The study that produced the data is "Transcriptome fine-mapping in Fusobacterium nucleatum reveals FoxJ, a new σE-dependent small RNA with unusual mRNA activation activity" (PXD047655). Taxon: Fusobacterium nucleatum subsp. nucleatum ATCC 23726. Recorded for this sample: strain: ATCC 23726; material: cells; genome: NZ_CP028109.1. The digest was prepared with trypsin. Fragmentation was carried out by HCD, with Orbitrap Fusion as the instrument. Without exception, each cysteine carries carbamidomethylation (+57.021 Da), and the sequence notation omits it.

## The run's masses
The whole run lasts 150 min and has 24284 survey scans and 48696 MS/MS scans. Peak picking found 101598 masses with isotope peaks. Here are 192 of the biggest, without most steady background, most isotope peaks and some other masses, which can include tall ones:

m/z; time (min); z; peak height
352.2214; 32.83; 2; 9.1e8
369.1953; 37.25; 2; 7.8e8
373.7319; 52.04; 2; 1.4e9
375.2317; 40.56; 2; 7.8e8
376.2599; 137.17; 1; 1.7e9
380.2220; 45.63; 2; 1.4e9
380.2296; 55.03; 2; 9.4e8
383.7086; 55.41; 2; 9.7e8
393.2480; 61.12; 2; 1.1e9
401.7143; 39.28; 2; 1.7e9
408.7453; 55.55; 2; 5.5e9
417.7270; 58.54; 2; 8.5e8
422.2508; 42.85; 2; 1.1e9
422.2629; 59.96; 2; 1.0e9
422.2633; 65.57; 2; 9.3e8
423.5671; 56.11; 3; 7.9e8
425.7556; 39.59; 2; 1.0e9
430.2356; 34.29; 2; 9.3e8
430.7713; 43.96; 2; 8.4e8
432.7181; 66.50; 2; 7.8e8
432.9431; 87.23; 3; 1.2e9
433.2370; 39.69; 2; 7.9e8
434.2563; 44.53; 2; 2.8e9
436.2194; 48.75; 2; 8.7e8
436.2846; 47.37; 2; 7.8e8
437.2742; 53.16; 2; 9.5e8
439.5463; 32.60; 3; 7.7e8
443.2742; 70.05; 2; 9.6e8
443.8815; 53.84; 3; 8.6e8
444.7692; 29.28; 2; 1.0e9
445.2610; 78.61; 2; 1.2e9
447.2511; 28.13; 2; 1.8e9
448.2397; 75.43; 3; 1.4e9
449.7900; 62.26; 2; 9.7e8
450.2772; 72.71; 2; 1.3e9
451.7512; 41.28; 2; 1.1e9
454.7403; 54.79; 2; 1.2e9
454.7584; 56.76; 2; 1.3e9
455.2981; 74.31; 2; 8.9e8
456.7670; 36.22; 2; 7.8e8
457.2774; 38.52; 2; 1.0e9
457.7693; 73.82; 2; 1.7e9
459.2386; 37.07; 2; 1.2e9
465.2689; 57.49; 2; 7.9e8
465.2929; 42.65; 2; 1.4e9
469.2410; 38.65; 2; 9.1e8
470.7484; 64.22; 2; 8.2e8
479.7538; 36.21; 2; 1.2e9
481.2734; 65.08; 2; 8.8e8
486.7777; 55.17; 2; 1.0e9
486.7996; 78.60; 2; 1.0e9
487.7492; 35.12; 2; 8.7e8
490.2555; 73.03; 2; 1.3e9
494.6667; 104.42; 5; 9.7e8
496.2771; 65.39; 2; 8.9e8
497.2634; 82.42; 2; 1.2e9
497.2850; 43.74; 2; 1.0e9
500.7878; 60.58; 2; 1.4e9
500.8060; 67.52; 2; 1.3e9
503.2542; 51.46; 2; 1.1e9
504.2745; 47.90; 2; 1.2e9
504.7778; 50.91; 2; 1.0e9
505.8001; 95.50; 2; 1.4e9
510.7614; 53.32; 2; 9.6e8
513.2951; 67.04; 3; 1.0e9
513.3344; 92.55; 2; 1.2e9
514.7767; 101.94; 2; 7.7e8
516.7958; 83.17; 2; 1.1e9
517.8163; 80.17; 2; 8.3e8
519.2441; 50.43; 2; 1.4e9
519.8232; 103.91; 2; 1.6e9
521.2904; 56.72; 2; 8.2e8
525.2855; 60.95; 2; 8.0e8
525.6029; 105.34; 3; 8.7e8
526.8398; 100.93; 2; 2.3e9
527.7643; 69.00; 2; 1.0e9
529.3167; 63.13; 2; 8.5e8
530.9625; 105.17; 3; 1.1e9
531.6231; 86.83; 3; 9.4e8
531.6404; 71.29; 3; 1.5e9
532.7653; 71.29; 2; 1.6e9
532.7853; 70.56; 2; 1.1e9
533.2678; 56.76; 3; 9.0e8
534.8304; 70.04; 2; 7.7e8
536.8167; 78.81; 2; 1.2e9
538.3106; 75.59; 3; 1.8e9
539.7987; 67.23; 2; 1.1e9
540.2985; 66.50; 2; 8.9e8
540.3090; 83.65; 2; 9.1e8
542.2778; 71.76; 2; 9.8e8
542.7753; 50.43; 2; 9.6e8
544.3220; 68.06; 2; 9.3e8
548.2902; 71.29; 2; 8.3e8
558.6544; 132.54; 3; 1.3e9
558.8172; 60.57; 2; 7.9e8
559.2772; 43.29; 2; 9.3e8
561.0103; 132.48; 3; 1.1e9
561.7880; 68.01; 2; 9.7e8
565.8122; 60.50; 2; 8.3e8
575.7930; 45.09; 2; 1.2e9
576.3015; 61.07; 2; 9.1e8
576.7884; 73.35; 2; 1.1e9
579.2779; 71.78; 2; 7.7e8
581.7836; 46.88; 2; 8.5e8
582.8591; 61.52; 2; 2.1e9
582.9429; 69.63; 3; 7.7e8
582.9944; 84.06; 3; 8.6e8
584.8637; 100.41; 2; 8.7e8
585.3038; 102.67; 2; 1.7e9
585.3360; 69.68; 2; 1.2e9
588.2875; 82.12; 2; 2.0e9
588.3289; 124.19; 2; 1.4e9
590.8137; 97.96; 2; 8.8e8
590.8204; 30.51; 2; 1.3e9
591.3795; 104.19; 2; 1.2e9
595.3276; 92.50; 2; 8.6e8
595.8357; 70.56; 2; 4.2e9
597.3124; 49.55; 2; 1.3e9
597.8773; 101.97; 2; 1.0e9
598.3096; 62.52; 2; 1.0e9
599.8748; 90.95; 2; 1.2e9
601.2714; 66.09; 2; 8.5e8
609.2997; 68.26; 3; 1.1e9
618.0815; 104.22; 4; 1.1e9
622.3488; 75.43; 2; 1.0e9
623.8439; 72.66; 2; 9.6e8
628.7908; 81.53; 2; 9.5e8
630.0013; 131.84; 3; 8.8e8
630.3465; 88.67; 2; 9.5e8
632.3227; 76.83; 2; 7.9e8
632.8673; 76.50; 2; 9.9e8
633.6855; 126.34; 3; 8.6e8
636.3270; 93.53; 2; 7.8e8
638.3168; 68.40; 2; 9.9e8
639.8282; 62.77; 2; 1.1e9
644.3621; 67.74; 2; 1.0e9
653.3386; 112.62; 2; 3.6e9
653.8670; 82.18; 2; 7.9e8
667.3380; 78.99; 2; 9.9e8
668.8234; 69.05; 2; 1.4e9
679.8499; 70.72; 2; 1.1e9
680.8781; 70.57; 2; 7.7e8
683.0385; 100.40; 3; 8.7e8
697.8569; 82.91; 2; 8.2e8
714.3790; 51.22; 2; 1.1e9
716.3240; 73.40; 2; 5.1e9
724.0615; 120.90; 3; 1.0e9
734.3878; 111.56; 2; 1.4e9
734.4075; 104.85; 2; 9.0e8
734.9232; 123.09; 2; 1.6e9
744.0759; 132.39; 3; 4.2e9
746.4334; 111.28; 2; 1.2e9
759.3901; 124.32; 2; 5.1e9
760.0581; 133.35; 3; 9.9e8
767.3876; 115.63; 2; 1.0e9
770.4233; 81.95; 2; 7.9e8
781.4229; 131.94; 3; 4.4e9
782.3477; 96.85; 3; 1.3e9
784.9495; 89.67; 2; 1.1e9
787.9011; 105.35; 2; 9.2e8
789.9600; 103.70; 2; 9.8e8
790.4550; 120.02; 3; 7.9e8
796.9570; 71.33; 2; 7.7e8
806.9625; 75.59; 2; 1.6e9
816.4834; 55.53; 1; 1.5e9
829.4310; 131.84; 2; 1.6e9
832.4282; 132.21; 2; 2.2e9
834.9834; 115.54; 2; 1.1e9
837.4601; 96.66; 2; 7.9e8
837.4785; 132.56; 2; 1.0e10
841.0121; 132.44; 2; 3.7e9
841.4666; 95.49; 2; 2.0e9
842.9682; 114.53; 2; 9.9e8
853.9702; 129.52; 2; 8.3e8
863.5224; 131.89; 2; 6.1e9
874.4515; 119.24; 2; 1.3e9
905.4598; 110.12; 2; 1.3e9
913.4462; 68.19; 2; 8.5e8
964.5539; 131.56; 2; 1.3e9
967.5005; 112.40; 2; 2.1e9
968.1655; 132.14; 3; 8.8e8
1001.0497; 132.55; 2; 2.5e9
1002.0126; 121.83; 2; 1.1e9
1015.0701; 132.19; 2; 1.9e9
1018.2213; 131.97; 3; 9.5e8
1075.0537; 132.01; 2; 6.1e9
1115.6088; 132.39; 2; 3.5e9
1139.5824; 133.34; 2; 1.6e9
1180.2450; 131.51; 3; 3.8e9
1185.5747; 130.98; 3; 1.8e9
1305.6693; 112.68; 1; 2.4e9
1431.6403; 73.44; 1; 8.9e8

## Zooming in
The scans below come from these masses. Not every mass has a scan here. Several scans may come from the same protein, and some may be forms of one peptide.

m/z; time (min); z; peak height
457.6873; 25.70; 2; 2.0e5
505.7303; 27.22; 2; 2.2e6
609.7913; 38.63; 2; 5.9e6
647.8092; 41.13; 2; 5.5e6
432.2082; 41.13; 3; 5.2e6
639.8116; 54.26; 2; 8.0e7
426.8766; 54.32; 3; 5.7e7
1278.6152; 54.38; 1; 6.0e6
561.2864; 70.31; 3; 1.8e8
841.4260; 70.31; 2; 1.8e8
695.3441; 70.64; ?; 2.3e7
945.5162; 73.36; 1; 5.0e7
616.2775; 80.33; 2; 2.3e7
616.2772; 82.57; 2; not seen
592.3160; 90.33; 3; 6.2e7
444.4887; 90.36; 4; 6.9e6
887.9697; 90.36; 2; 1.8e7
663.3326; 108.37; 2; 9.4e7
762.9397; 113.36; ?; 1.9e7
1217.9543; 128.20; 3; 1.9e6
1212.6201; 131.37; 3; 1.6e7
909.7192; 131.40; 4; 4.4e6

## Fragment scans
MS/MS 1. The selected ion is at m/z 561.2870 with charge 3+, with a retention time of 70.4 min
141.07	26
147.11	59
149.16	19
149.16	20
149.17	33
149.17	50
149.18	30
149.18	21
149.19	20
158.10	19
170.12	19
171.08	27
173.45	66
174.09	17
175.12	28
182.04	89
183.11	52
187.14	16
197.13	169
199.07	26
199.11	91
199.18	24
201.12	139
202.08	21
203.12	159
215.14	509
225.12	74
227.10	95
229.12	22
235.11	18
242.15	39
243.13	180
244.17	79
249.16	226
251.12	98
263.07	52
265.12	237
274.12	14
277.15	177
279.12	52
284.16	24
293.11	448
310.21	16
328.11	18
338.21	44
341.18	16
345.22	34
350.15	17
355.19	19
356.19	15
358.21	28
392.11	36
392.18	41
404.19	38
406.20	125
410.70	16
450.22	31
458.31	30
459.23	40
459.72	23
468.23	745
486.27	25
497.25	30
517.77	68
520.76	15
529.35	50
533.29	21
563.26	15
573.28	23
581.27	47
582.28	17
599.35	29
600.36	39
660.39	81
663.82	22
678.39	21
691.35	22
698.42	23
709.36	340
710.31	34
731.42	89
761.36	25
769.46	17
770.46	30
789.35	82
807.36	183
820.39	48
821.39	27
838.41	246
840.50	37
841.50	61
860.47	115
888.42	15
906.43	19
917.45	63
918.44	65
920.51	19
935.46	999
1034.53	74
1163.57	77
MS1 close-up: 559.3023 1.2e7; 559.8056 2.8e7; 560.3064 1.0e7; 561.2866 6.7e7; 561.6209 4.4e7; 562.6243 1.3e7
Candidates:
  ELLYEVPEGGRYEK (confidence 99%)
Peak identities:
| m/z | ion |
|---|---|
| 147.11 | y1 |
| 709.36 | y6 |
| 355.19 | y6++ |
| 838.41 | y7 |
| 935.46 | y8 |
| 468.23 | y8++ |
| 1034.53 | y9 |
| 517.77 | y9++ |
| 1163.57 | y10 |
| 582.28 | y10++ |
| 663.82 | y11++ |
| 243.13 | b2 |
| 691.35 | y6-H2O |
| 820.39 | y7-H2O |
| 821.39 | y7-NH3 |
| 410.70 | y7-H2O++ |
| 917.45 | y8-H2O |
| 918.44 | y8-NH3 |
| 459.23 | y8-H2O++ |
| 459.72 | y8-NH3++ |
| 573.28 | y10-H2O++ |
| 225.12 | b2-H2O |
| 338.21 | b3-H2O |
| 215.14 | a2 |
| 197.13 | internal VP |
| 199.11 | internal PE-CO |
| 201.12 | internal EV-CO |
| 227.10 | internal PE |
| 229.12 | internal EV |
| 249.16 | internal LY-CO |
| 265.12 | internal YE-CO |
| 277.15 | internal LY |
| 293.11 | internal YE |
| 392.18 | internal YEV |
| 406.20 | internal LYE |
| 497.25 | internal PEGGR |
Looks chimeric with: FMAAVLQNPK [z=2] - y2 244.17, b2 279.12, b3 350.15, y3 358.21, y4 486.27, y5 599.35, y6 698.42, y7 769.46, y8 840.50

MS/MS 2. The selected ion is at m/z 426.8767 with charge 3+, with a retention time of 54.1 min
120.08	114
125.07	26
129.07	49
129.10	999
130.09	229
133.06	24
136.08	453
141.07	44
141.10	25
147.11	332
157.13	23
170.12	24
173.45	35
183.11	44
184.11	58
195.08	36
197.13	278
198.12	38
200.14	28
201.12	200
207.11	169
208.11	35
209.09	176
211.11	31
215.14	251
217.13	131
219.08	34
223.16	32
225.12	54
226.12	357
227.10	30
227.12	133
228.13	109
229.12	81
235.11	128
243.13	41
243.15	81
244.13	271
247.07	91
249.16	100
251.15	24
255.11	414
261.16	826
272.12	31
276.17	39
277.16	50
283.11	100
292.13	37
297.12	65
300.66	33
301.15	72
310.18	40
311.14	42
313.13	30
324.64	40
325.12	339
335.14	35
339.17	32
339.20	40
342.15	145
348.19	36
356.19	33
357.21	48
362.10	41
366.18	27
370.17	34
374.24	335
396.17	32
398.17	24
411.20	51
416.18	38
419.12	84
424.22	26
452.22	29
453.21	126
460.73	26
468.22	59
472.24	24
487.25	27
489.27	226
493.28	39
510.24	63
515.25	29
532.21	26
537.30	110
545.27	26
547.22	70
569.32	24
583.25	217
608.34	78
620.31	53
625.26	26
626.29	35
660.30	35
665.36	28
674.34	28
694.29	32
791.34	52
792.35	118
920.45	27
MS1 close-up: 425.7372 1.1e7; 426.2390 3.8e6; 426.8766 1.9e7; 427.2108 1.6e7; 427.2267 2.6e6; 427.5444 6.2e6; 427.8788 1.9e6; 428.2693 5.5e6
Candidates:
  NPFKGDMDINK (confidence 99%)
Peak identities:
| m/z | ion |
|---|---|
| 147.11 | y1 |
| 261.16 | y2 |
| 374.24 | y3 |
| 489.27 | y4 |
| 620.31 | y5 |
| 792.35 | y7 |
| 920.45 | y8 |
| 460.73 | y8++ |
| 129.10 | y1-H2O |
| 130.09 | y1-NH3 |
| 243.15 | y2-H2O |
| 244.13 | y2-NH3 |
| 357.21 | y3-NH3 |
| 472.24 | y4-NH3 |
| 452.22 | y8-NH3++ |
| 195.08 | b2-NH3 |
| 342.15 | b3-NH3 |
| 184.11 | a2 |
| 301.15 | internal KGD |
| 362.10 | internal DMD |
| 419.12 | internal GDMD |
| 545.27 | internal PFKGD |
| 120.08 | immonium F |

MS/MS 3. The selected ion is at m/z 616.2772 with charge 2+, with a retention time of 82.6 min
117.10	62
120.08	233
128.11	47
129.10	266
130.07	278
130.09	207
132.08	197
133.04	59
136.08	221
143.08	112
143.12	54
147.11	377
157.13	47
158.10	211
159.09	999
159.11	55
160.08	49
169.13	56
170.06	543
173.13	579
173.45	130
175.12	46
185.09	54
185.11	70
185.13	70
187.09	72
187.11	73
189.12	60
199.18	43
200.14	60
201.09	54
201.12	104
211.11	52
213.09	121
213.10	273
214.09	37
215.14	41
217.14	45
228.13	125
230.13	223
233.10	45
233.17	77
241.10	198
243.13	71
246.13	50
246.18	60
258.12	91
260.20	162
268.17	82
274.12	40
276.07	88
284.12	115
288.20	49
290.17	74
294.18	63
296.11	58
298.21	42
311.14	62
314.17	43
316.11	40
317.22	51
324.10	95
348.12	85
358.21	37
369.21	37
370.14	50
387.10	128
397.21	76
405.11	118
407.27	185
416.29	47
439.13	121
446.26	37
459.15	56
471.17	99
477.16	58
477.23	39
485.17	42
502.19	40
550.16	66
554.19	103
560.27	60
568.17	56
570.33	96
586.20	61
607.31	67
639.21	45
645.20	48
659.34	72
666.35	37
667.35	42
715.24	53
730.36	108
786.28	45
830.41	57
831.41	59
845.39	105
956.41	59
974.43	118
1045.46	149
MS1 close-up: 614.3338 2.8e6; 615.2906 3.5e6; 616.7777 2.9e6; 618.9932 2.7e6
Candidates:
  WAEN[+0.9840]CYFIK (confidence 99%)
Peak identities:
| m/z | ion |
|---|---|
| 147.11 | y1 |
| 260.20 | y2 |
| 407.27 | y3 |
| 570.33 | y4 |
| 730.36 | y5 |
| 845.39 | y6 |
| 974.43 | y7 |
| 1045.46 | y8 |
| 258.12 | b2 |
| 502.19 | b4 |
| 129.10 | y1-H2O |
| 130.09 | y1-NH3 |
| 956.41 | y7-H2O |
| 485.17 | b4-NH3 |
| 645.20 | b5-NH3 |
| 230.13 | a2 |
| 316.11 | internal AEN[+0.9840] |
| 387.10 | internal EN[+0.9840]C-H2O |
| 405.11 | internal EN[+0.9840]C |
| 439.13 | internal N[+0.9840]CY |
| 471.17 | internal CYF |
| 568.17 | internal EN[+0.9840]CY |
| 586.20 | internal N[+0.9840]CYF |
| 120.08 | immonium F |
| 133.04 | immonium C(cam) |
| 136.08 | immonium Y |
| 159.09 | immonium W |

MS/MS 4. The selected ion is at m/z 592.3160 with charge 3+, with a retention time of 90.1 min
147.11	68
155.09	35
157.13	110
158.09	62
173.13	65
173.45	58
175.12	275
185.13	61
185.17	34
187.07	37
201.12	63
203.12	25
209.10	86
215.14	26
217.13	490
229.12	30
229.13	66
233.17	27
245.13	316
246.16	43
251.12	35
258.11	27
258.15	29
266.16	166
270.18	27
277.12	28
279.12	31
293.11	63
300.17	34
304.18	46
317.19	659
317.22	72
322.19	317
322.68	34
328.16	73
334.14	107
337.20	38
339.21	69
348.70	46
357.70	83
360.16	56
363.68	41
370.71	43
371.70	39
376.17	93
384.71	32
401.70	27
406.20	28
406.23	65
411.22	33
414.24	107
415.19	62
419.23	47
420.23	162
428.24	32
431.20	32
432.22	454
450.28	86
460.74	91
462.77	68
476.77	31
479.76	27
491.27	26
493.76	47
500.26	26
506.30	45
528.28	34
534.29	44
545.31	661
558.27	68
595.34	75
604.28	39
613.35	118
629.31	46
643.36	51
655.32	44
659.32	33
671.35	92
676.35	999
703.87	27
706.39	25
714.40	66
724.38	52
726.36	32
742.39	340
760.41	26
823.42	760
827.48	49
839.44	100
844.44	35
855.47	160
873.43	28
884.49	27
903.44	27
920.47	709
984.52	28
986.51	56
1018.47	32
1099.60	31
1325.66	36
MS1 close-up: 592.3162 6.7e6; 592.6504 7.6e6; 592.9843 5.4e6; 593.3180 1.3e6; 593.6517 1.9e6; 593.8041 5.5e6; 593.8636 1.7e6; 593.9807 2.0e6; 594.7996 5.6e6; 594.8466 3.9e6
Candidates:
  IAHKYEIPFMLDAAR (confidence 99%)
Peak identities:
| m/z | ion |
|---|---|
| 175.12 | y1 |
| 246.16 | y2 |
| 317.19 | y3 |
| 432.22 | y4 |
| 545.31 | y5 |
| 676.35 | y6 |
| 823.42 | y7 |
| 920.47 | y8 |
| 460.74 | y8++ |
| 1325.66 | y11 |
| 185.13 | b2 |
| 322.19 | b3 |
| 450.28 | b4 |
| 613.35 | b5 |
| 742.39 | b6 |
| 371.70 | b6++ |
| 855.47 | b7 |
| 428.24 | b7++ |
| 476.77 | b8++ |
| 1099.60 | b9 |
| 158.09 | y1-NH3 |
| 229.13 | y2-NH3 |
| 300.17 | y3-NH3 |
| 415.19 | y4-NH3 |
| 528.28 | y5-NH3 |
| 659.32 | y6-NH3 |
| 903.44 | y8-NH3 |
| 304.18 | b3-H2O |
| 217.13 | b4-NH3++ |
| 595.34 | b5-H2O |
| 724.38 | b6-H2O |
| 157.13 | a2 |
| 714.40 | a6 |
| 827.48 | a7 |
| 187.07 | internal DA |
| 201.12 | internal LD-CO |
| 209.10 | internal AH |
| 229.12 | internal LD |
| 245.13 | internal PF |
| 251.12 | internal FM-CO |
| 258.11 | internal DAA |
| 266.16 | internal HK |
| 279.12 | internal FM |
| 293.11 | internal YE |
| 337.20 | internal AHK |
| 360.16 | internal MLD |
| 376.17 | internal PFM |
| 406.20 | internal YEI |
| 431.20 | internal MLDA |
| 500.26 | internal AHKY |
| 534.29 | internal KYEI |
| 558.27 | internal HKYE |
| 604.28 | internal PFMLD |

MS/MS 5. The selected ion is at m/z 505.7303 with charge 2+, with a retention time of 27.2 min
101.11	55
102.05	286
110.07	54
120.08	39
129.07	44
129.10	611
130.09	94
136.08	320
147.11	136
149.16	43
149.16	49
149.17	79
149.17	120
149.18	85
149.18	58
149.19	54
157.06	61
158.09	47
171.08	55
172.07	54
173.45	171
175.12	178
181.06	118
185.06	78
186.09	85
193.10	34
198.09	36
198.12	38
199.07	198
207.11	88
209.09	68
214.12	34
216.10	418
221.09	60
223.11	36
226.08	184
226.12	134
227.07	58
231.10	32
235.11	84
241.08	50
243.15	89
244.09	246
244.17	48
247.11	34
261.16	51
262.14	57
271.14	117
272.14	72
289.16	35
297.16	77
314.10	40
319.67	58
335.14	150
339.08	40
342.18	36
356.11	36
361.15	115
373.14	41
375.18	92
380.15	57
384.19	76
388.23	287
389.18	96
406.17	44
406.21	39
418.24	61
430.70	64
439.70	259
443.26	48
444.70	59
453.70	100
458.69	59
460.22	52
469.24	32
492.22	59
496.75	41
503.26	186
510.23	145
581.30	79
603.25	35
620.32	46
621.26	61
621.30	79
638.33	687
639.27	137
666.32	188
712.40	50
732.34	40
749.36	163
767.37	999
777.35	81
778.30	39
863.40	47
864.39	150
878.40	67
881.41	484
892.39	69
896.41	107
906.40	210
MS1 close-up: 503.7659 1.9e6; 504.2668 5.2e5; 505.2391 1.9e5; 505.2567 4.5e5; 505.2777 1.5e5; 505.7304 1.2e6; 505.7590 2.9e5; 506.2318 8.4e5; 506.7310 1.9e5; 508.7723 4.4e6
Candidates:
  NEEGYRDK (confidence 99%)
Peak identities:
| m/z | ion |
|---|---|
| 147.11 | y1 |
| 262.14 | y2 |
| 418.24 | y3 |
| 581.30 | y4 |
| 638.33 | y5 |
| 319.67 | y5++ |
| 767.37 | y6 |
| 384.19 | y6++ |
| 896.41 | y7 |
| 244.09 | b2 |
| 373.14 | b3 |
| 129.10 | y1-H2O |
| 130.09 | y1-NH3 |
| 620.32 | y5-H2O |
| 621.30 | y5-NH3 |
| 749.36 | y6-H2O |
| 375.18 | y6-H2O++ |
| 878.40 | y7-H2O |
| 439.70 | y7-H2O++ |
| 226.08 | b2-H2O |
| 227.07 | b2-NH3 |
| 356.11 | b3-NH3 |
| 216.10 | a2 |
| 492.22 | internal GYRD |
| 101.11 | immonium K |
| 102.05 | immonium E |
| 136.08 | immonium Y |

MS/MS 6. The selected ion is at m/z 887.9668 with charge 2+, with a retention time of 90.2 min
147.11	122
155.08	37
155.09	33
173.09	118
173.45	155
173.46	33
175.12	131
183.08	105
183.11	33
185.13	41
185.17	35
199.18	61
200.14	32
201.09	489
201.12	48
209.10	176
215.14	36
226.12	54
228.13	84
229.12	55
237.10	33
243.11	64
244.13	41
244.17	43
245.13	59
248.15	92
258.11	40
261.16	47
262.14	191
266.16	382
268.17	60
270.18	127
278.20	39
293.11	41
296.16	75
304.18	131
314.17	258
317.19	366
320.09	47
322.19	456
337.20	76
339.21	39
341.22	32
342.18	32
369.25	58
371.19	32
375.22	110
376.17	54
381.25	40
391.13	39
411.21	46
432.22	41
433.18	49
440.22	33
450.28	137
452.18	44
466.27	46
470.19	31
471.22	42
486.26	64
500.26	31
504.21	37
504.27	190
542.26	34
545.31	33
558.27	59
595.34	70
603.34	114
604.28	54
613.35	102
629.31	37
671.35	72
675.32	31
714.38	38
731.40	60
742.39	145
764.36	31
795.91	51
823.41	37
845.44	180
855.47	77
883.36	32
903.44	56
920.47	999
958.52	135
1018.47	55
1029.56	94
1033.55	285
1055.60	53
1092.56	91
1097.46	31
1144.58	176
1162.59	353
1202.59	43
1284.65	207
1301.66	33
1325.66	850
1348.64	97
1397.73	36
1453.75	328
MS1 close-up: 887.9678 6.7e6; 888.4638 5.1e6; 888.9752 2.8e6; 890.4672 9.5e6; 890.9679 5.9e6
The same neutral mass as scan 4, in a different charge state and at about the same time. Shared peaks include that scan's b7, y1, y3, y4, y5, y7, y8 and y11.
Candidates:
  IAHKYEIPFMLDAAR (confidence 99%)
Peak identities:
| m/z | ion |
|---|---|
| 175.12 | y1 |
| 317.19 | y3 |
| 432.22 | y4 |
| 545.31 | y5 |
| 823.41 | y7 |
| 920.47 | y8 |
| 1033.55 | y9 |
| 1162.59 | y10 |
| 1325.66 | y11 |
| 1453.75 | y12 |
| 795.91 | y13++ |
| 185.13 | b2 |
| 322.19 | b3 |
| 450.28 | b4 |
| 613.35 | b5 |
| 742.39 | b6 |
| 855.47 | b7 |
| 903.44 | y8-NH3 |
| 1144.58 | y10-H2O |
| 304.18 | b3-H2O |
| 595.34 | b5-H2O |
| 201.12 | internal LD-CO |
| 209.10 | internal AH |
| 229.12 | internal LD |
| 245.13 | internal PF |
| 258.11 | internal DAA |
| 266.16 | internal HK |
| 293.11 | internal YE |
| 337.20 | internal AHK |
| 371.19 | internal LDAA |
| 376.17 | internal PFM |
| 500.26 | internal AHKY |
| 558.27 | internal HKYE |
| 604.28 | internal PFMLD |
| 675.32 | internal PFMLDA |

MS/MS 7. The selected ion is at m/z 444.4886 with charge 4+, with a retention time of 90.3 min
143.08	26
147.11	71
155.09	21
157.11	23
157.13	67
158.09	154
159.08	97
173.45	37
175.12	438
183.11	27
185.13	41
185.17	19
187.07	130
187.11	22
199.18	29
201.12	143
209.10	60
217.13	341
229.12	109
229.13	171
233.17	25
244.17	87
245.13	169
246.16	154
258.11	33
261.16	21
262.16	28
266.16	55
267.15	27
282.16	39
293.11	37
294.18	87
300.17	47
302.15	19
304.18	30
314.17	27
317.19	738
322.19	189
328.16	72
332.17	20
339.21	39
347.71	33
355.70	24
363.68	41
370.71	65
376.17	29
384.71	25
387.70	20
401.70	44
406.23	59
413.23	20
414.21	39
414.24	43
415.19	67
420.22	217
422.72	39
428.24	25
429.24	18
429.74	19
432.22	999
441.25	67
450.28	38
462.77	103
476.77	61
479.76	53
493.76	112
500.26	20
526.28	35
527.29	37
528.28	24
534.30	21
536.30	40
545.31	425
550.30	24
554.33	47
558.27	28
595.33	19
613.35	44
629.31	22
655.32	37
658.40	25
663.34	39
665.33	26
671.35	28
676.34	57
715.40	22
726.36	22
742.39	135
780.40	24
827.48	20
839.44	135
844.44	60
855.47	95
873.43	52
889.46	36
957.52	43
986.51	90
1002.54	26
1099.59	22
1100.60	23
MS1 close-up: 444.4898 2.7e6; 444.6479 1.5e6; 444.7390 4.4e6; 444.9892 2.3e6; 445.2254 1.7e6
The same neutral mass as scan 4, at another charge and at about the same time. Recurring here: scan 4's b8++, b9, y1, y2, y3, y4, y5 and y6.
Candidates:
  IAHKYEIPFMLDAAR (confidence 99%)
Peak identities:
| m/z | ion |
|---|---|
| 175.12 | y1 |
| 246.16 | y2 |
| 317.19 | y3 |
| 432.22 | y4 |
| 545.31 | y5 |
| 676.34 | y6 |
| 185.13 | b2 |
| 322.19 | b3 |
| 450.28 | b4 |
| 613.35 | b5 |
| 742.39 | b6 |
| 855.47 | b7 |
| 428.24 | b7++ |
| 476.77 | b8++ |
| 1099.59 | b9 |
| 550.30 | b9++ |
| 157.11 | y1-H2O |
| 158.09 | y1-NH3 |
| 229.13 | y2-NH3 |
| 300.17 | y3-NH3 |
| 414.21 | y4-H2O |
| 415.19 | y4-NH3 |
| 527.29 | y5-H2O |
| 528.28 | y5-NH3 |
| 304.18 | b3-H2O |
| 217.13 | b4-NH3++ |
| 595.33 | b5-H2O |
| 157.13 | a2 |
| 827.48 | a7 |
| 143.08 | internal AA |
| 159.08 | internal DA-CO |
| 187.07 | internal DA |
| 201.12 | internal LD-CO |
| 209.10 | internal AH |
| 229.12 | internal LD |
| 245.13 | internal PF |
| 258.11 | internal DAA |
| 266.16 | internal HK |
| 293.11 | internal YE |
| 376.17 | internal PFM |
| 500.26 | internal AHKY |
| 534.30 | internal KYEI |
| 558.27 | internal HKYE |
| 1100.60 | b9 isotope |

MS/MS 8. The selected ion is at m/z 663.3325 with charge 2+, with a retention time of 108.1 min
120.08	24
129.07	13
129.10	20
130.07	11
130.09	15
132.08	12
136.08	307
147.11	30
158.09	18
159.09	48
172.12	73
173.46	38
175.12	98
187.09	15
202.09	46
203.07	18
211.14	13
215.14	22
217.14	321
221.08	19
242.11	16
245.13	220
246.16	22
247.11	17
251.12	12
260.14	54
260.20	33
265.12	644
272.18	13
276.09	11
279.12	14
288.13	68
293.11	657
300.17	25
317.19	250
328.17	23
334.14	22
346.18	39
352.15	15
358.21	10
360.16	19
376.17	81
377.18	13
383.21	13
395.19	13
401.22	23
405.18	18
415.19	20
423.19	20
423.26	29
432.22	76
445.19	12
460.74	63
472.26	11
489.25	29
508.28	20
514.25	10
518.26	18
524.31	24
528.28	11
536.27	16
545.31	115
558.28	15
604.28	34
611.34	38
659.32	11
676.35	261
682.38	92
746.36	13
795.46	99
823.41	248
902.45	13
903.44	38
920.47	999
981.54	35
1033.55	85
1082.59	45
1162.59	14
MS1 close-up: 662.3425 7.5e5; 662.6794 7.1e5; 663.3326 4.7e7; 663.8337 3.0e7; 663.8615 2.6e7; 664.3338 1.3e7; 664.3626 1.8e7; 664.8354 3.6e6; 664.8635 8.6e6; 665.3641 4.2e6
Relative to scan 6, the neutral mass is about 449.27 Da lighter. The peaks in common include that scan's y1, y3, y4, y5, y7, y8, y9 and y10. Moved by the same mass: scan 6's b6 to 293.11 (b2 here).
Candidates:
  YEIPFMLDAAR (confidence 99%)
Peak identities:
| m/z | ion |
|---|---|
| 175.12 | y1 |
| 246.16 | y2 |
| 317.19 | y3 |
| 432.22 | y4 |
| 545.31 | y5 |
| 676.35 | y6 |
| 823.41 | y7 |
| 920.47 | y8 |
| 460.74 | y8++ |
| 1033.55 | y9 |
| 1162.59 | y10 |
| 293.11 | b2 |
| 158.09 | y1-NH3 |
| 300.17 | y3-NH3 |
| 415.19 | y4-NH3 |
| 528.28 | y5-NH3 |
| 659.32 | y6-NH3 |
| 902.45 | y8-H2O |
| 903.44 | y8-NH3 |
| 508.28 | y9-H2O++ |
| 265.12 | a2 |
| 211.14 | internal IP |
| 217.14 | internal PF-CO |
| 245.13 | internal PF |
| 251.12 | internal FM-CO |
| 279.12 | internal FM |
| 358.21 | internal IPF |
| 360.16 | internal MLD |
| 376.17 | internal PFM |
| 489.25 | internal IPFM |
| 604.28 | internal PFMLD |
| 120.08 | immonium F |
| 136.08 | immonium Y |

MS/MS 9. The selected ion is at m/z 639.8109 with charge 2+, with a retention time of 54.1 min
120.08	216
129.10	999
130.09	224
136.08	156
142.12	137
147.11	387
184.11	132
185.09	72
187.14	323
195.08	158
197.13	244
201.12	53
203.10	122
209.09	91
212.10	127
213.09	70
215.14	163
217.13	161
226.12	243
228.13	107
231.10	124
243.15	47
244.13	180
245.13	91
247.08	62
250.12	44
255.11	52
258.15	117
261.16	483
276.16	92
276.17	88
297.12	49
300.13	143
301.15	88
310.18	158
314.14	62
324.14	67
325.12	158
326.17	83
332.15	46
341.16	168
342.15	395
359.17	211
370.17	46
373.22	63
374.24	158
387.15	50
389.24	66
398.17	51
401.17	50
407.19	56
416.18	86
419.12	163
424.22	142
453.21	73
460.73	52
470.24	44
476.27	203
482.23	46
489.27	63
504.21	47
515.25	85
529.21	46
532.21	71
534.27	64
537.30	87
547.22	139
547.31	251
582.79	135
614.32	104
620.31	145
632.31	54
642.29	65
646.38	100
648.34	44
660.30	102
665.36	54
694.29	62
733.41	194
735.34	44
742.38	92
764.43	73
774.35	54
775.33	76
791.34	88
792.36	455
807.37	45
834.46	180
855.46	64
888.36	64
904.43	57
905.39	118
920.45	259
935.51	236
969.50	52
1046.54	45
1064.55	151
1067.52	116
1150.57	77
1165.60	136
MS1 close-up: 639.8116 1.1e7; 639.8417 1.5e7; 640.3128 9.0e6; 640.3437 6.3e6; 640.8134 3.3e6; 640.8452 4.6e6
Same neutral mass as scan 2, at another charge and at about the same time. Recurring here: scan 2's y1, y2, y3, y4, y5, y7, y8 and y8++.
Candidates:
  NPFKGDMDINK (confidence 99%)
Peak identities:
| m/z | ion |
|---|---|
| 147.11 | y1 |
| 261.16 | y2 |
| 374.24 | y3 |
| 489.27 | y4 |
| 620.31 | y5 |
| 735.34 | y6 |
| 792.36 | y7 |
| 920.45 | y8 |
| 460.73 | y8++ |
| 1067.52 | y9 |
| 534.27 | y9++ |
| 582.79 | y10++ |
| 212.10 | b2 |
| 359.17 | b3 |
| 905.39 | b8 |
| 129.10 | y1-H2O |
| 130.09 | y1-NH3 |
| 243.15 | y2-H2O |
| 244.13 | y2-NH3 |
| 774.35 | y7-H2O |
| 775.33 | y7-NH3 |
| 195.08 | b2-NH3 |
| 341.16 | b3-H2O |
| 342.15 | b3-NH3 |
| 470.24 | b4-NH3 |
| 642.29 | b6-NH3 |
| 888.36 | b8-NH3 |
| 184.11 | a2 |
| 373.22 | internal PFK |
| 419.12 | internal GDMD |
| 120.08 | immonium F |
Looks chimeric with: KGDDVVQLNYK [z=2] - b3 301.15, y2 310.18, b4 416.18, y3 424.22, b5 515.25, y4 537.30, b6 614.32, y5 665.36, b7 742.38, y6 764.43, b8 855.46, b9 969.50, y10 1150.57

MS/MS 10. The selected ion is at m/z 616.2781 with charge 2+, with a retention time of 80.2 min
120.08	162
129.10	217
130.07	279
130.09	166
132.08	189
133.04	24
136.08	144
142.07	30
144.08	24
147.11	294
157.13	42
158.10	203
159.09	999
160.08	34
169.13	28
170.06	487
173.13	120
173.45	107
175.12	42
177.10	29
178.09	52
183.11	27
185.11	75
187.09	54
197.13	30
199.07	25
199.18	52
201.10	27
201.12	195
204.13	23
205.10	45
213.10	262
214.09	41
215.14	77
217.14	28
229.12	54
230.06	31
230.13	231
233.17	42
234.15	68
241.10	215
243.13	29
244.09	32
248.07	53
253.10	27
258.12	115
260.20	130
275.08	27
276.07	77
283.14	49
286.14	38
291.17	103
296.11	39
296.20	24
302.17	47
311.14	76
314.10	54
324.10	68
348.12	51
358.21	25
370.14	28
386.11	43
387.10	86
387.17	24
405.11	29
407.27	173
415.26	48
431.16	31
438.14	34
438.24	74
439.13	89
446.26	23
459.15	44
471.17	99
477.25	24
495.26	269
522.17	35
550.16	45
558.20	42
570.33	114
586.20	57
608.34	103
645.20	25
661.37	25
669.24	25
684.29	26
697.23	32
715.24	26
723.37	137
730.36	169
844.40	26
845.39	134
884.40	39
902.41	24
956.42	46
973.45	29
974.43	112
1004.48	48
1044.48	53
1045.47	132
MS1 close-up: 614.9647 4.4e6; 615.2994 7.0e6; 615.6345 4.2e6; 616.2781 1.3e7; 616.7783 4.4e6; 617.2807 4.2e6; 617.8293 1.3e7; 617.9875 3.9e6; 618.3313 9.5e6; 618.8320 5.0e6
Same precursor as scan 3, but 2 min earlier. The peaks in common include scan 3's y1, y2, y3, y4, y5, y6, y7 and y8.
Candidates:
  WAEN[+0.9840]CYFIK (confidence 99%)
Peak identities:
| m/z | ion |
|---|---|
| 147.11 | y1 |
| 260.20 | y2 |
| 407.27 | y3 |
| 570.33 | y4 |
| 730.36 | y5 |
| 845.39 | y6 |
| 974.43 | y7 |
| 1045.47 | y8 |
| 258.12 | b2 |
| 387.17 | b3 |
| 129.10 | y1-H2O |
| 130.09 | y1-NH3 |
| 956.42 | y7-H2O |
| 645.20 | b5-NH3 |
| 230.13 | a2 |
| 387.10 | internal EN[+0.9840]C-H2O |
| 405.11 | internal EN[+0.9840]C |
| 439.13 | internal N[+0.9840]CY |
| 471.17 | internal CYF |
| 586.20 | internal N[+0.9840]CYF |
| 120.08 | immonium F |
| 133.04 | immonium C(cam) |
| 136.08 | immonium Y |
| 159.09 | immonium W |

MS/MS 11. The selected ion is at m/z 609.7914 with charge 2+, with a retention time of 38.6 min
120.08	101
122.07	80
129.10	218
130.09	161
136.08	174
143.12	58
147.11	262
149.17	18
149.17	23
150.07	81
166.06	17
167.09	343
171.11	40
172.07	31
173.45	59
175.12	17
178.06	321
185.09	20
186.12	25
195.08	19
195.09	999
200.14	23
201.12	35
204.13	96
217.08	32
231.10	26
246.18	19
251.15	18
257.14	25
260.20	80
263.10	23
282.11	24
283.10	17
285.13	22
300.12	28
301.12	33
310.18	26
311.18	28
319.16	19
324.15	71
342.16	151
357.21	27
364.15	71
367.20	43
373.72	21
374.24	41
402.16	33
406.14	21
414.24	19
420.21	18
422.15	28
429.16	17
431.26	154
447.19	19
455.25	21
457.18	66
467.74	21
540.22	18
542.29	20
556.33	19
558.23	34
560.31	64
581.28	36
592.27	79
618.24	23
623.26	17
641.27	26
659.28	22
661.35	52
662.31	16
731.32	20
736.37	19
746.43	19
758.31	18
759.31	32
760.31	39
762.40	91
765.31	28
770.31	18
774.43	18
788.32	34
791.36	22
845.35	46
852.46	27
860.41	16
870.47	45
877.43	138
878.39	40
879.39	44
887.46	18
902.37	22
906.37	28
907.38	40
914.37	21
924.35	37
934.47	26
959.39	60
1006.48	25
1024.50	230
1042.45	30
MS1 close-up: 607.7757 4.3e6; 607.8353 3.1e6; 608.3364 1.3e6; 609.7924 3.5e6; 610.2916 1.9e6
Candidates:
  GHFDTTEGNIK (confidence 99%)
Peak identities:
| m/z | ion |
|---|---|
| 147.11 | y1 |
| 260.20 | y2 |
| 374.24 | y3 |
| 431.26 | y4 |
| 560.31 | y5 |
| 661.35 | y6 |
| 762.40 | y7 |
| 877.43 | y8 |
| 1024.50 | y9 |
| 581.28 | y10++ |
| 195.09 | b2 |
| 342.16 | b3 |
| 457.18 | b4 |
| 558.23 | b5 |
| 659.28 | b6 |
| 788.32 | b7 |
| 845.35 | b8 |
| 959.39 | b9 |
| 129.10 | y1-H2O |
| 130.09 | y1-NH3 |
| 357.21 | y3-NH3 |
| 414.24 | y4-NH3 |
| 542.29 | y5-H2O |
| 860.41 | y8-NH3 |
| 1006.48 | y9-H2O |
| 324.15 | b3-H2O |
| 540.22 | b5-H2O |
| 641.27 | b6-H2O |
| 770.31 | b7-H2O |
| 167.09 | a2 |
| 172.07 | internal GN |
| 217.08 | internal DT |
| 231.10 | internal TE |
| 257.14 | internal HF-CO |
| 263.10 | internal FD |
| 283.10 | internal EGN-H2O |
| 285.13 | internal HF |
| 301.12 | internal EGN |
| 364.15 | internal FDT |
| 402.16 | internal TEGN |
| 120.08 | immonium F |

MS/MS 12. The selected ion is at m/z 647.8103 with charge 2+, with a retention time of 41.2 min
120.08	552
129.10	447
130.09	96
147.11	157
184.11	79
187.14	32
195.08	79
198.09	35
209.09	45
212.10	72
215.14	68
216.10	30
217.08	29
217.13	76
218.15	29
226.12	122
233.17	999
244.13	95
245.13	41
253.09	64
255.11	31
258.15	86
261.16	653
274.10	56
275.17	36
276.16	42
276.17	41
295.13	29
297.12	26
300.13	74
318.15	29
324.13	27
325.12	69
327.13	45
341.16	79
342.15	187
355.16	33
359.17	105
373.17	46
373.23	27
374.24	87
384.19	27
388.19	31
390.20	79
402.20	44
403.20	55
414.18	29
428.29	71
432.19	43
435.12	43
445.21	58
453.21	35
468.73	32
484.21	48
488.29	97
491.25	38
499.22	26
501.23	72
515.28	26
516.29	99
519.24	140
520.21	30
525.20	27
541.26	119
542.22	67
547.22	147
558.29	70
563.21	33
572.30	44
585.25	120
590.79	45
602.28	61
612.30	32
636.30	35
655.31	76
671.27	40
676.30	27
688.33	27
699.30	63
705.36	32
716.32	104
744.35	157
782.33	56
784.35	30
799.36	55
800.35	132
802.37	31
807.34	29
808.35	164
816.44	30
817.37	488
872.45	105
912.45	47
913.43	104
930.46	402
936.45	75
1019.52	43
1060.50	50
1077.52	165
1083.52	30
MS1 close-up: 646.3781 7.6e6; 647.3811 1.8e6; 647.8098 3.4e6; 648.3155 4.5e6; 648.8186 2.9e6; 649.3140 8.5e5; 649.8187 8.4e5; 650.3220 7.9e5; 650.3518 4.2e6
Against scan 2, this peptide measures about 16.00 Da heavier. Shared peaks include that scan's y1, y2 and y3. Shifted by that mass, divided by the ion's charge: that scan's y5 to 636.30, y7 to 808.35, y8 to 936.45, y8++ to 468.73.
Candidates:
  NPFKGDM[+15.9949]DINK (confidence 99%)
Peak identities:
| m/z | ion |
|---|---|
| 147.11 | y1 |
| 261.16 | y2 |
| 374.24 | y3 |
| 636.30 | y5 |
| 808.35 | y7 |
| 936.45 | y8 |
| 468.73 | y8++ |
| 1083.52 | y9 |
| 590.79 | y10++ |
| 212.10 | b2 |
| 359.17 | b3 |
| 129.10 | y1-H2O |
| 130.09 | y1-NH3 |
| 244.13 | y2-NH3 |
| 572.30 | y5-CH4SO |
| 744.35 | y7-CH4SO |
| 872.45 | y8-CH4SO |
| 1019.52 | y9-CH4SO |
| 195.08 | b2-NH3 |
| 341.16 | b3-H2O |
| 342.15 | b3-NH3 |
| 184.11 | a2 |
| 373.23 | internal PFK |
| 435.12 | internal GDM[+15.9949]D |
| 120.08 | immonium F |

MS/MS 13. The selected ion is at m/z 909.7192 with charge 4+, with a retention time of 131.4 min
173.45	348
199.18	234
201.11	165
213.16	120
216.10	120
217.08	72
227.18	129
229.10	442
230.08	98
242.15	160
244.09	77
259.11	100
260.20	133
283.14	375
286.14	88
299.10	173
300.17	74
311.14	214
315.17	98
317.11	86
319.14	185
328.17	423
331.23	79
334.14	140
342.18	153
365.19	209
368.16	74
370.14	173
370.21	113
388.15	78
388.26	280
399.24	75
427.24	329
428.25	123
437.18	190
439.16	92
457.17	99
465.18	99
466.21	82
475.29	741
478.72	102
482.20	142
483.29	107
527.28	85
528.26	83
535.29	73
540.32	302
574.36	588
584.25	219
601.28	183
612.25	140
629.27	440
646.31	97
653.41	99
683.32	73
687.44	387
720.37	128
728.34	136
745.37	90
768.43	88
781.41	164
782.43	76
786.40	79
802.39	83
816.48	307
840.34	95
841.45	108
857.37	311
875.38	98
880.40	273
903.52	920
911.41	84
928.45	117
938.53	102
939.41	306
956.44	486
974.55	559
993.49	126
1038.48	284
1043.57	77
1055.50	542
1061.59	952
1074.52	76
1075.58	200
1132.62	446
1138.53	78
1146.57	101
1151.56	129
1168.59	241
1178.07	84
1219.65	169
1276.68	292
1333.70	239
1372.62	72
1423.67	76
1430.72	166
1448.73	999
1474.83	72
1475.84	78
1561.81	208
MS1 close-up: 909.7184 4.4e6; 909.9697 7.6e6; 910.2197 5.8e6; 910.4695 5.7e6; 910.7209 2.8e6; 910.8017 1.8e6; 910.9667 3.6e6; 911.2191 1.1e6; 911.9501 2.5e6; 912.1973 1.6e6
Candidates:
  LQQLIDAVGVENIPMIYTTITNNTICGQAVSMK (confidence 85%)
Peak identities:
| m/z | ion |
|---|---|
| 365.19 | y3 |
| 535.29 | y5 |
| 720.37 | y7 |
| 880.40 | y8 |
| 993.49 | y9 |
| 1423.67 | y13 |
| 242.15 | b2 |
| 370.21 | b3 |
| 483.29 | b4 |
| 938.53 | b9 |

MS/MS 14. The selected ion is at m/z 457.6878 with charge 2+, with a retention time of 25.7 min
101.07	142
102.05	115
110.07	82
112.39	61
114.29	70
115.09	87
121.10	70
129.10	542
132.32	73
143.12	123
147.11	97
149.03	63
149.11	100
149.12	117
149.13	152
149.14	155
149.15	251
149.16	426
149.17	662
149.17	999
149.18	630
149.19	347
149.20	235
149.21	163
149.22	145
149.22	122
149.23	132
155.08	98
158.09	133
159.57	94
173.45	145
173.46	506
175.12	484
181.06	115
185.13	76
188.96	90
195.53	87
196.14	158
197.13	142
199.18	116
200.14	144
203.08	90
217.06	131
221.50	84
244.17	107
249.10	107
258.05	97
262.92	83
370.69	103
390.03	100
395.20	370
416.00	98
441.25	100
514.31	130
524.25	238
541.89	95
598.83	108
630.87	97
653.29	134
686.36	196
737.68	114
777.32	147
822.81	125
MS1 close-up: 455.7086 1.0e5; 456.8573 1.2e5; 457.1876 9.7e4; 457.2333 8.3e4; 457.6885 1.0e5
Candidates:
  M[+15.9949]NEEGYR (confidence 75%)
Peak identities:
| m/z | ion |
|---|---|
| 175.12 | y1 |
| 395.20 | y3 |
| 524.25 | y4 |
| 653.29 | y5 |
| 158.09 | y1-NH3 |
| 102.05 | immonium E |

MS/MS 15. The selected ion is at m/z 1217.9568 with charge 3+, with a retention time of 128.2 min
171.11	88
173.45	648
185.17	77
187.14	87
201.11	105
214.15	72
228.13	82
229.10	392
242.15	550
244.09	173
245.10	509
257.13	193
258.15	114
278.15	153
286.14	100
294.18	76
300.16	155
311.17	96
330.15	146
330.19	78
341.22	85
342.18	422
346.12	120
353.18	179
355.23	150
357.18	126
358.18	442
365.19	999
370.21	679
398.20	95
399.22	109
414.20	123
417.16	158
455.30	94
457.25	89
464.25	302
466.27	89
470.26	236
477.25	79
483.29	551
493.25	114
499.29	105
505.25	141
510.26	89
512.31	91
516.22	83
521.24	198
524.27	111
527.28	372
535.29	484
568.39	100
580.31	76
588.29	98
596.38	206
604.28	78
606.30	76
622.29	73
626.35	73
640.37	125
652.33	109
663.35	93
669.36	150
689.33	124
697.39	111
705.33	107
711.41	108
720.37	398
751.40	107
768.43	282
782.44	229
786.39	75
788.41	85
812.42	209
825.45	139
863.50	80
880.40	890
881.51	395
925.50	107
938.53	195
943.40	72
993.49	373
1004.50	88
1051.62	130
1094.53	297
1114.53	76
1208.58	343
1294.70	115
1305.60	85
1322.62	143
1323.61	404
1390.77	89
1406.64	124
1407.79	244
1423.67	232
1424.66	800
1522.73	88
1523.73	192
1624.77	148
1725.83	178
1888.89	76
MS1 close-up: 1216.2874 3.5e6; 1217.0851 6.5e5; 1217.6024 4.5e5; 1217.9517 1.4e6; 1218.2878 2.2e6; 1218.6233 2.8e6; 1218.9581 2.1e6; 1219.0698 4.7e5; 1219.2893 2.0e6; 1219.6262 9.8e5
Candidates:
  LQQLIDAVGIENIPM[+15.9949]IYTTVTNNTICGQAVSMK (confidence 99%)
Peak identities:
| m/z | ion |
|---|---|
| 278.15 | y2 |
| 365.19 | y3 |
| 464.25 | y4 |
| 535.29 | y5 |
| 663.35 | y6 |
| 720.37 | y7 |
| 880.40 | y8 |
| 993.49 | y9 |
| 1094.53 | y10 |
| 1208.58 | y11 |
| 1322.62 | y12 |
| 1423.67 | y13 |
| 1522.73 | y14 |
| 242.15 | b2 |
| 370.21 | b3 |
| 483.29 | b4 |
| 596.38 | b5 |
| 711.41 | b6 |
| 782.44 | b7 |
| 881.51 | b8 |
| 938.53 | b9 |
| 1051.62 | b10 |
| 1294.70 | b12 |
| 1407.79 | b13 |
| 1305.60 | y12-NH3 |
| 1406.64 | y13-NH3 |
| 1114.53 | y20-NH3++ |
| 353.18 | b3-NH3 |
| 466.27 | b4-NH3 |
| 863.50 | b8-H2O |
| 214.15 | a2 |
| 455.30 | a4 |
| 568.39 | a5 |
| 171.11 | internal AV |
| 228.13 | internal NI |
| 244.09 | internal EN |
| 245.10 | internal PM[+15.9949] |
| 257.13 | internal QQ |
| 258.15 | internal AVS |
| 286.14 | internal DAV |
| 300.16 | internal IDA |
| 341.22 | internal AVGI |
| 346.12 | internal CGQ |
| 355.23 | internal QLI |
| 357.18 | internal IEN |
| 358.18 | internal IPM[+15.9949] |
| 399.22 | internal IDAV |
| 414.20 | internal GIEN |
| 417.16 | internal CGQA |
| 470.26 | internal QLID |
| 521.24 | internal PM[+15.9949]IY |
| 622.29 | internal PM[+15.9949]IYT |

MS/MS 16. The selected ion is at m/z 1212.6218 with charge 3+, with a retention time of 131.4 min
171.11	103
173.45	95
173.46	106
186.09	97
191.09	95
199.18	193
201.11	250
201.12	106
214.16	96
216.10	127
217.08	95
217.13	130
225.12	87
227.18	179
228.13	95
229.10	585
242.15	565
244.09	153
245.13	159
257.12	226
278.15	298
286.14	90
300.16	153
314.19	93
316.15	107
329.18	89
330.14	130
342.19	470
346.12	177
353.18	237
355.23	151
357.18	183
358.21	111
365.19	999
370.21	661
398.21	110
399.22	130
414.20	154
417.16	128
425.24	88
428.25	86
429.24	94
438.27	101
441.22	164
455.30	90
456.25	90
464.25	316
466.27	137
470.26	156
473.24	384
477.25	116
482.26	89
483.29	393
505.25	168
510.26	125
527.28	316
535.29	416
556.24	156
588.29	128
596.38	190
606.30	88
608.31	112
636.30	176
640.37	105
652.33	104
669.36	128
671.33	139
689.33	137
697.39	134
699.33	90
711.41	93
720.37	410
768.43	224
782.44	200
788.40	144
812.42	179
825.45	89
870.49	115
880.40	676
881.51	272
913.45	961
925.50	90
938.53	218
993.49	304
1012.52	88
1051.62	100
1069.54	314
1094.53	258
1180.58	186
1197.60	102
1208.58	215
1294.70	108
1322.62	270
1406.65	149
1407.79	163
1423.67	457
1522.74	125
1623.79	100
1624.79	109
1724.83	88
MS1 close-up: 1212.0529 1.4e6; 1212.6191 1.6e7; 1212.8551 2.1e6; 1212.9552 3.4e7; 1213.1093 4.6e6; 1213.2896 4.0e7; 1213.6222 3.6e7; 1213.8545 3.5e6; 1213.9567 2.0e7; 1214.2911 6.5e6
Against scan 15, the neutral mass is about 16.01 Da lighter. The peaks in common include scan 15's y7, y8, y9, y10, y11, y12, y13 and y14.
Candidates:
  LQQLIDAVGIENIPMIYTTVTNNTICGQAVSMK (confidence 99%)
Peak identities:
| m/z | ion |
|---|---|
| 278.15 | y2 |
| 365.19 | y3 |
| 464.25 | y4 |
| 535.29 | y5 |
| 720.37 | y7 |
| 880.40 | y8 |
| 993.49 | y9 |
| 1094.53 | y10 |
| 1208.58 | y11 |
| 1322.62 | y12 |
| 1423.67 | y13 |
| 1522.74 | y14 |
| 1623.79 | y15 |
| 1724.83 | y16 |
| 242.15 | b2 |
| 370.21 | b3 |
| 483.29 | b4 |
| 596.38 | b5 |
| 711.41 | b6 |
| 782.44 | b7 |
| 881.51 | b8 |
| 938.53 | b9 |
| 1051.62 | b10 |
| 1294.70 | b12 |
| 1407.79 | b13 |
| 1406.65 | y13-NH3 |
| 225.12 | b2-NH3 |
| 353.18 | b3-NH3 |
| 466.27 | b4-NH3 |
| 214.16 | a2 |
| 455.30 | a4 |
| 171.11 | internal AV |
| 186.09 | internal GQ |
| 199.18 | internal LI-CO |
| 201.11 | internal PM-CO |
| 201.12 | internal TV |
| 216.10 | internal TN |
| 227.18 | internal LI |
| 228.13 | internal NI |
| 229.10 | internal PM |
| 244.09 | internal EN |
| 257.12 | internal QQ |
| 286.14 | internal DAV |
| 300.16 | internal IDA |
| 329.18 | internal NTI |
| 330.14 | internal TNN |
| 342.19 | internal IPM |
| 346.12 | internal CGQ |
| 355.23 | internal QLI |
| 357.18 | internal IEN |
| 399.22 | internal IDAV |
| 414.20 | internal GIEN |
| 417.16 | internal CGQA |
| 470.26 | internal QLID |
| 505.25 | internal PMIY |
| 606.30 | internal PMIYT |
| 1624.79 | y15 isotope |

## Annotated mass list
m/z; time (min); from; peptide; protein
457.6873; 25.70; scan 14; M[+15.9949]NEEGYR (uncertain); tnaA, if the peptide is right
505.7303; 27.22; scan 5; NEEGYRDK; tnaA
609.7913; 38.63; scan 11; GHFDTTEGNIK; tnaA
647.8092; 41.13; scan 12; NPFKGDM[+15.9949]DINK; tnaA
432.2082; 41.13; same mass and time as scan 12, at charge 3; NPFKGDM[+15.9949]DINK; tnaA
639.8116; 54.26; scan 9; NPFKGDMDINK; tnaA
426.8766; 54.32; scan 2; NPFKGDMDINK; tnaA
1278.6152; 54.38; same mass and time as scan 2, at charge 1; NPFKGDMDINK; tnaA
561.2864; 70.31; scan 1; ELLYEVPEGGRYEK; tnaA
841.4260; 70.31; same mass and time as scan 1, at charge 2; ELLYEVPEGGRYEK; tnaA
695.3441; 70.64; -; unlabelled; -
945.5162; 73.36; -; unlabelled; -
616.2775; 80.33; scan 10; WAEN[+0.9840]CYFIK; tnaA
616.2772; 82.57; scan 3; WAEN[+0.9840]CYFIK; tnaA
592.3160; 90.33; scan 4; IAHKYEIPFMLDAAR; tnaA
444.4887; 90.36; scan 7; IAHKYEIPFMLDAAR; tnaA
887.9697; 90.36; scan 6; IAHKYEIPFMLDAAR; tnaA
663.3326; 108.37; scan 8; YEIPFMLDAAR; tnaA
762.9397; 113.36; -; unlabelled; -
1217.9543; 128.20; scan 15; LQQLIDAVGIENIPM[+15.9949]IYTTVTNNTICGQAVSMK; tnaA
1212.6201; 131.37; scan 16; LQQLIDAVGIENIPMIYTTVTNNTICGQAVSMK; tnaA
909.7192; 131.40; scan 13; LQQLIDAVGVENIPMIYTTITNNTICGQAVSMK; -

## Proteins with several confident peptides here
- Scans 1, 2, 3, 4, 5, 6, 7, 8, 9, 10, 11, 12, 15 and 16: 8 peptides of Beta-eliminating lyase (tnaA, D5RF17). These scans cover residues 178-188, 201-258, 266-289 and 291-298 of its 545 residues. Scan 14 may belong here too.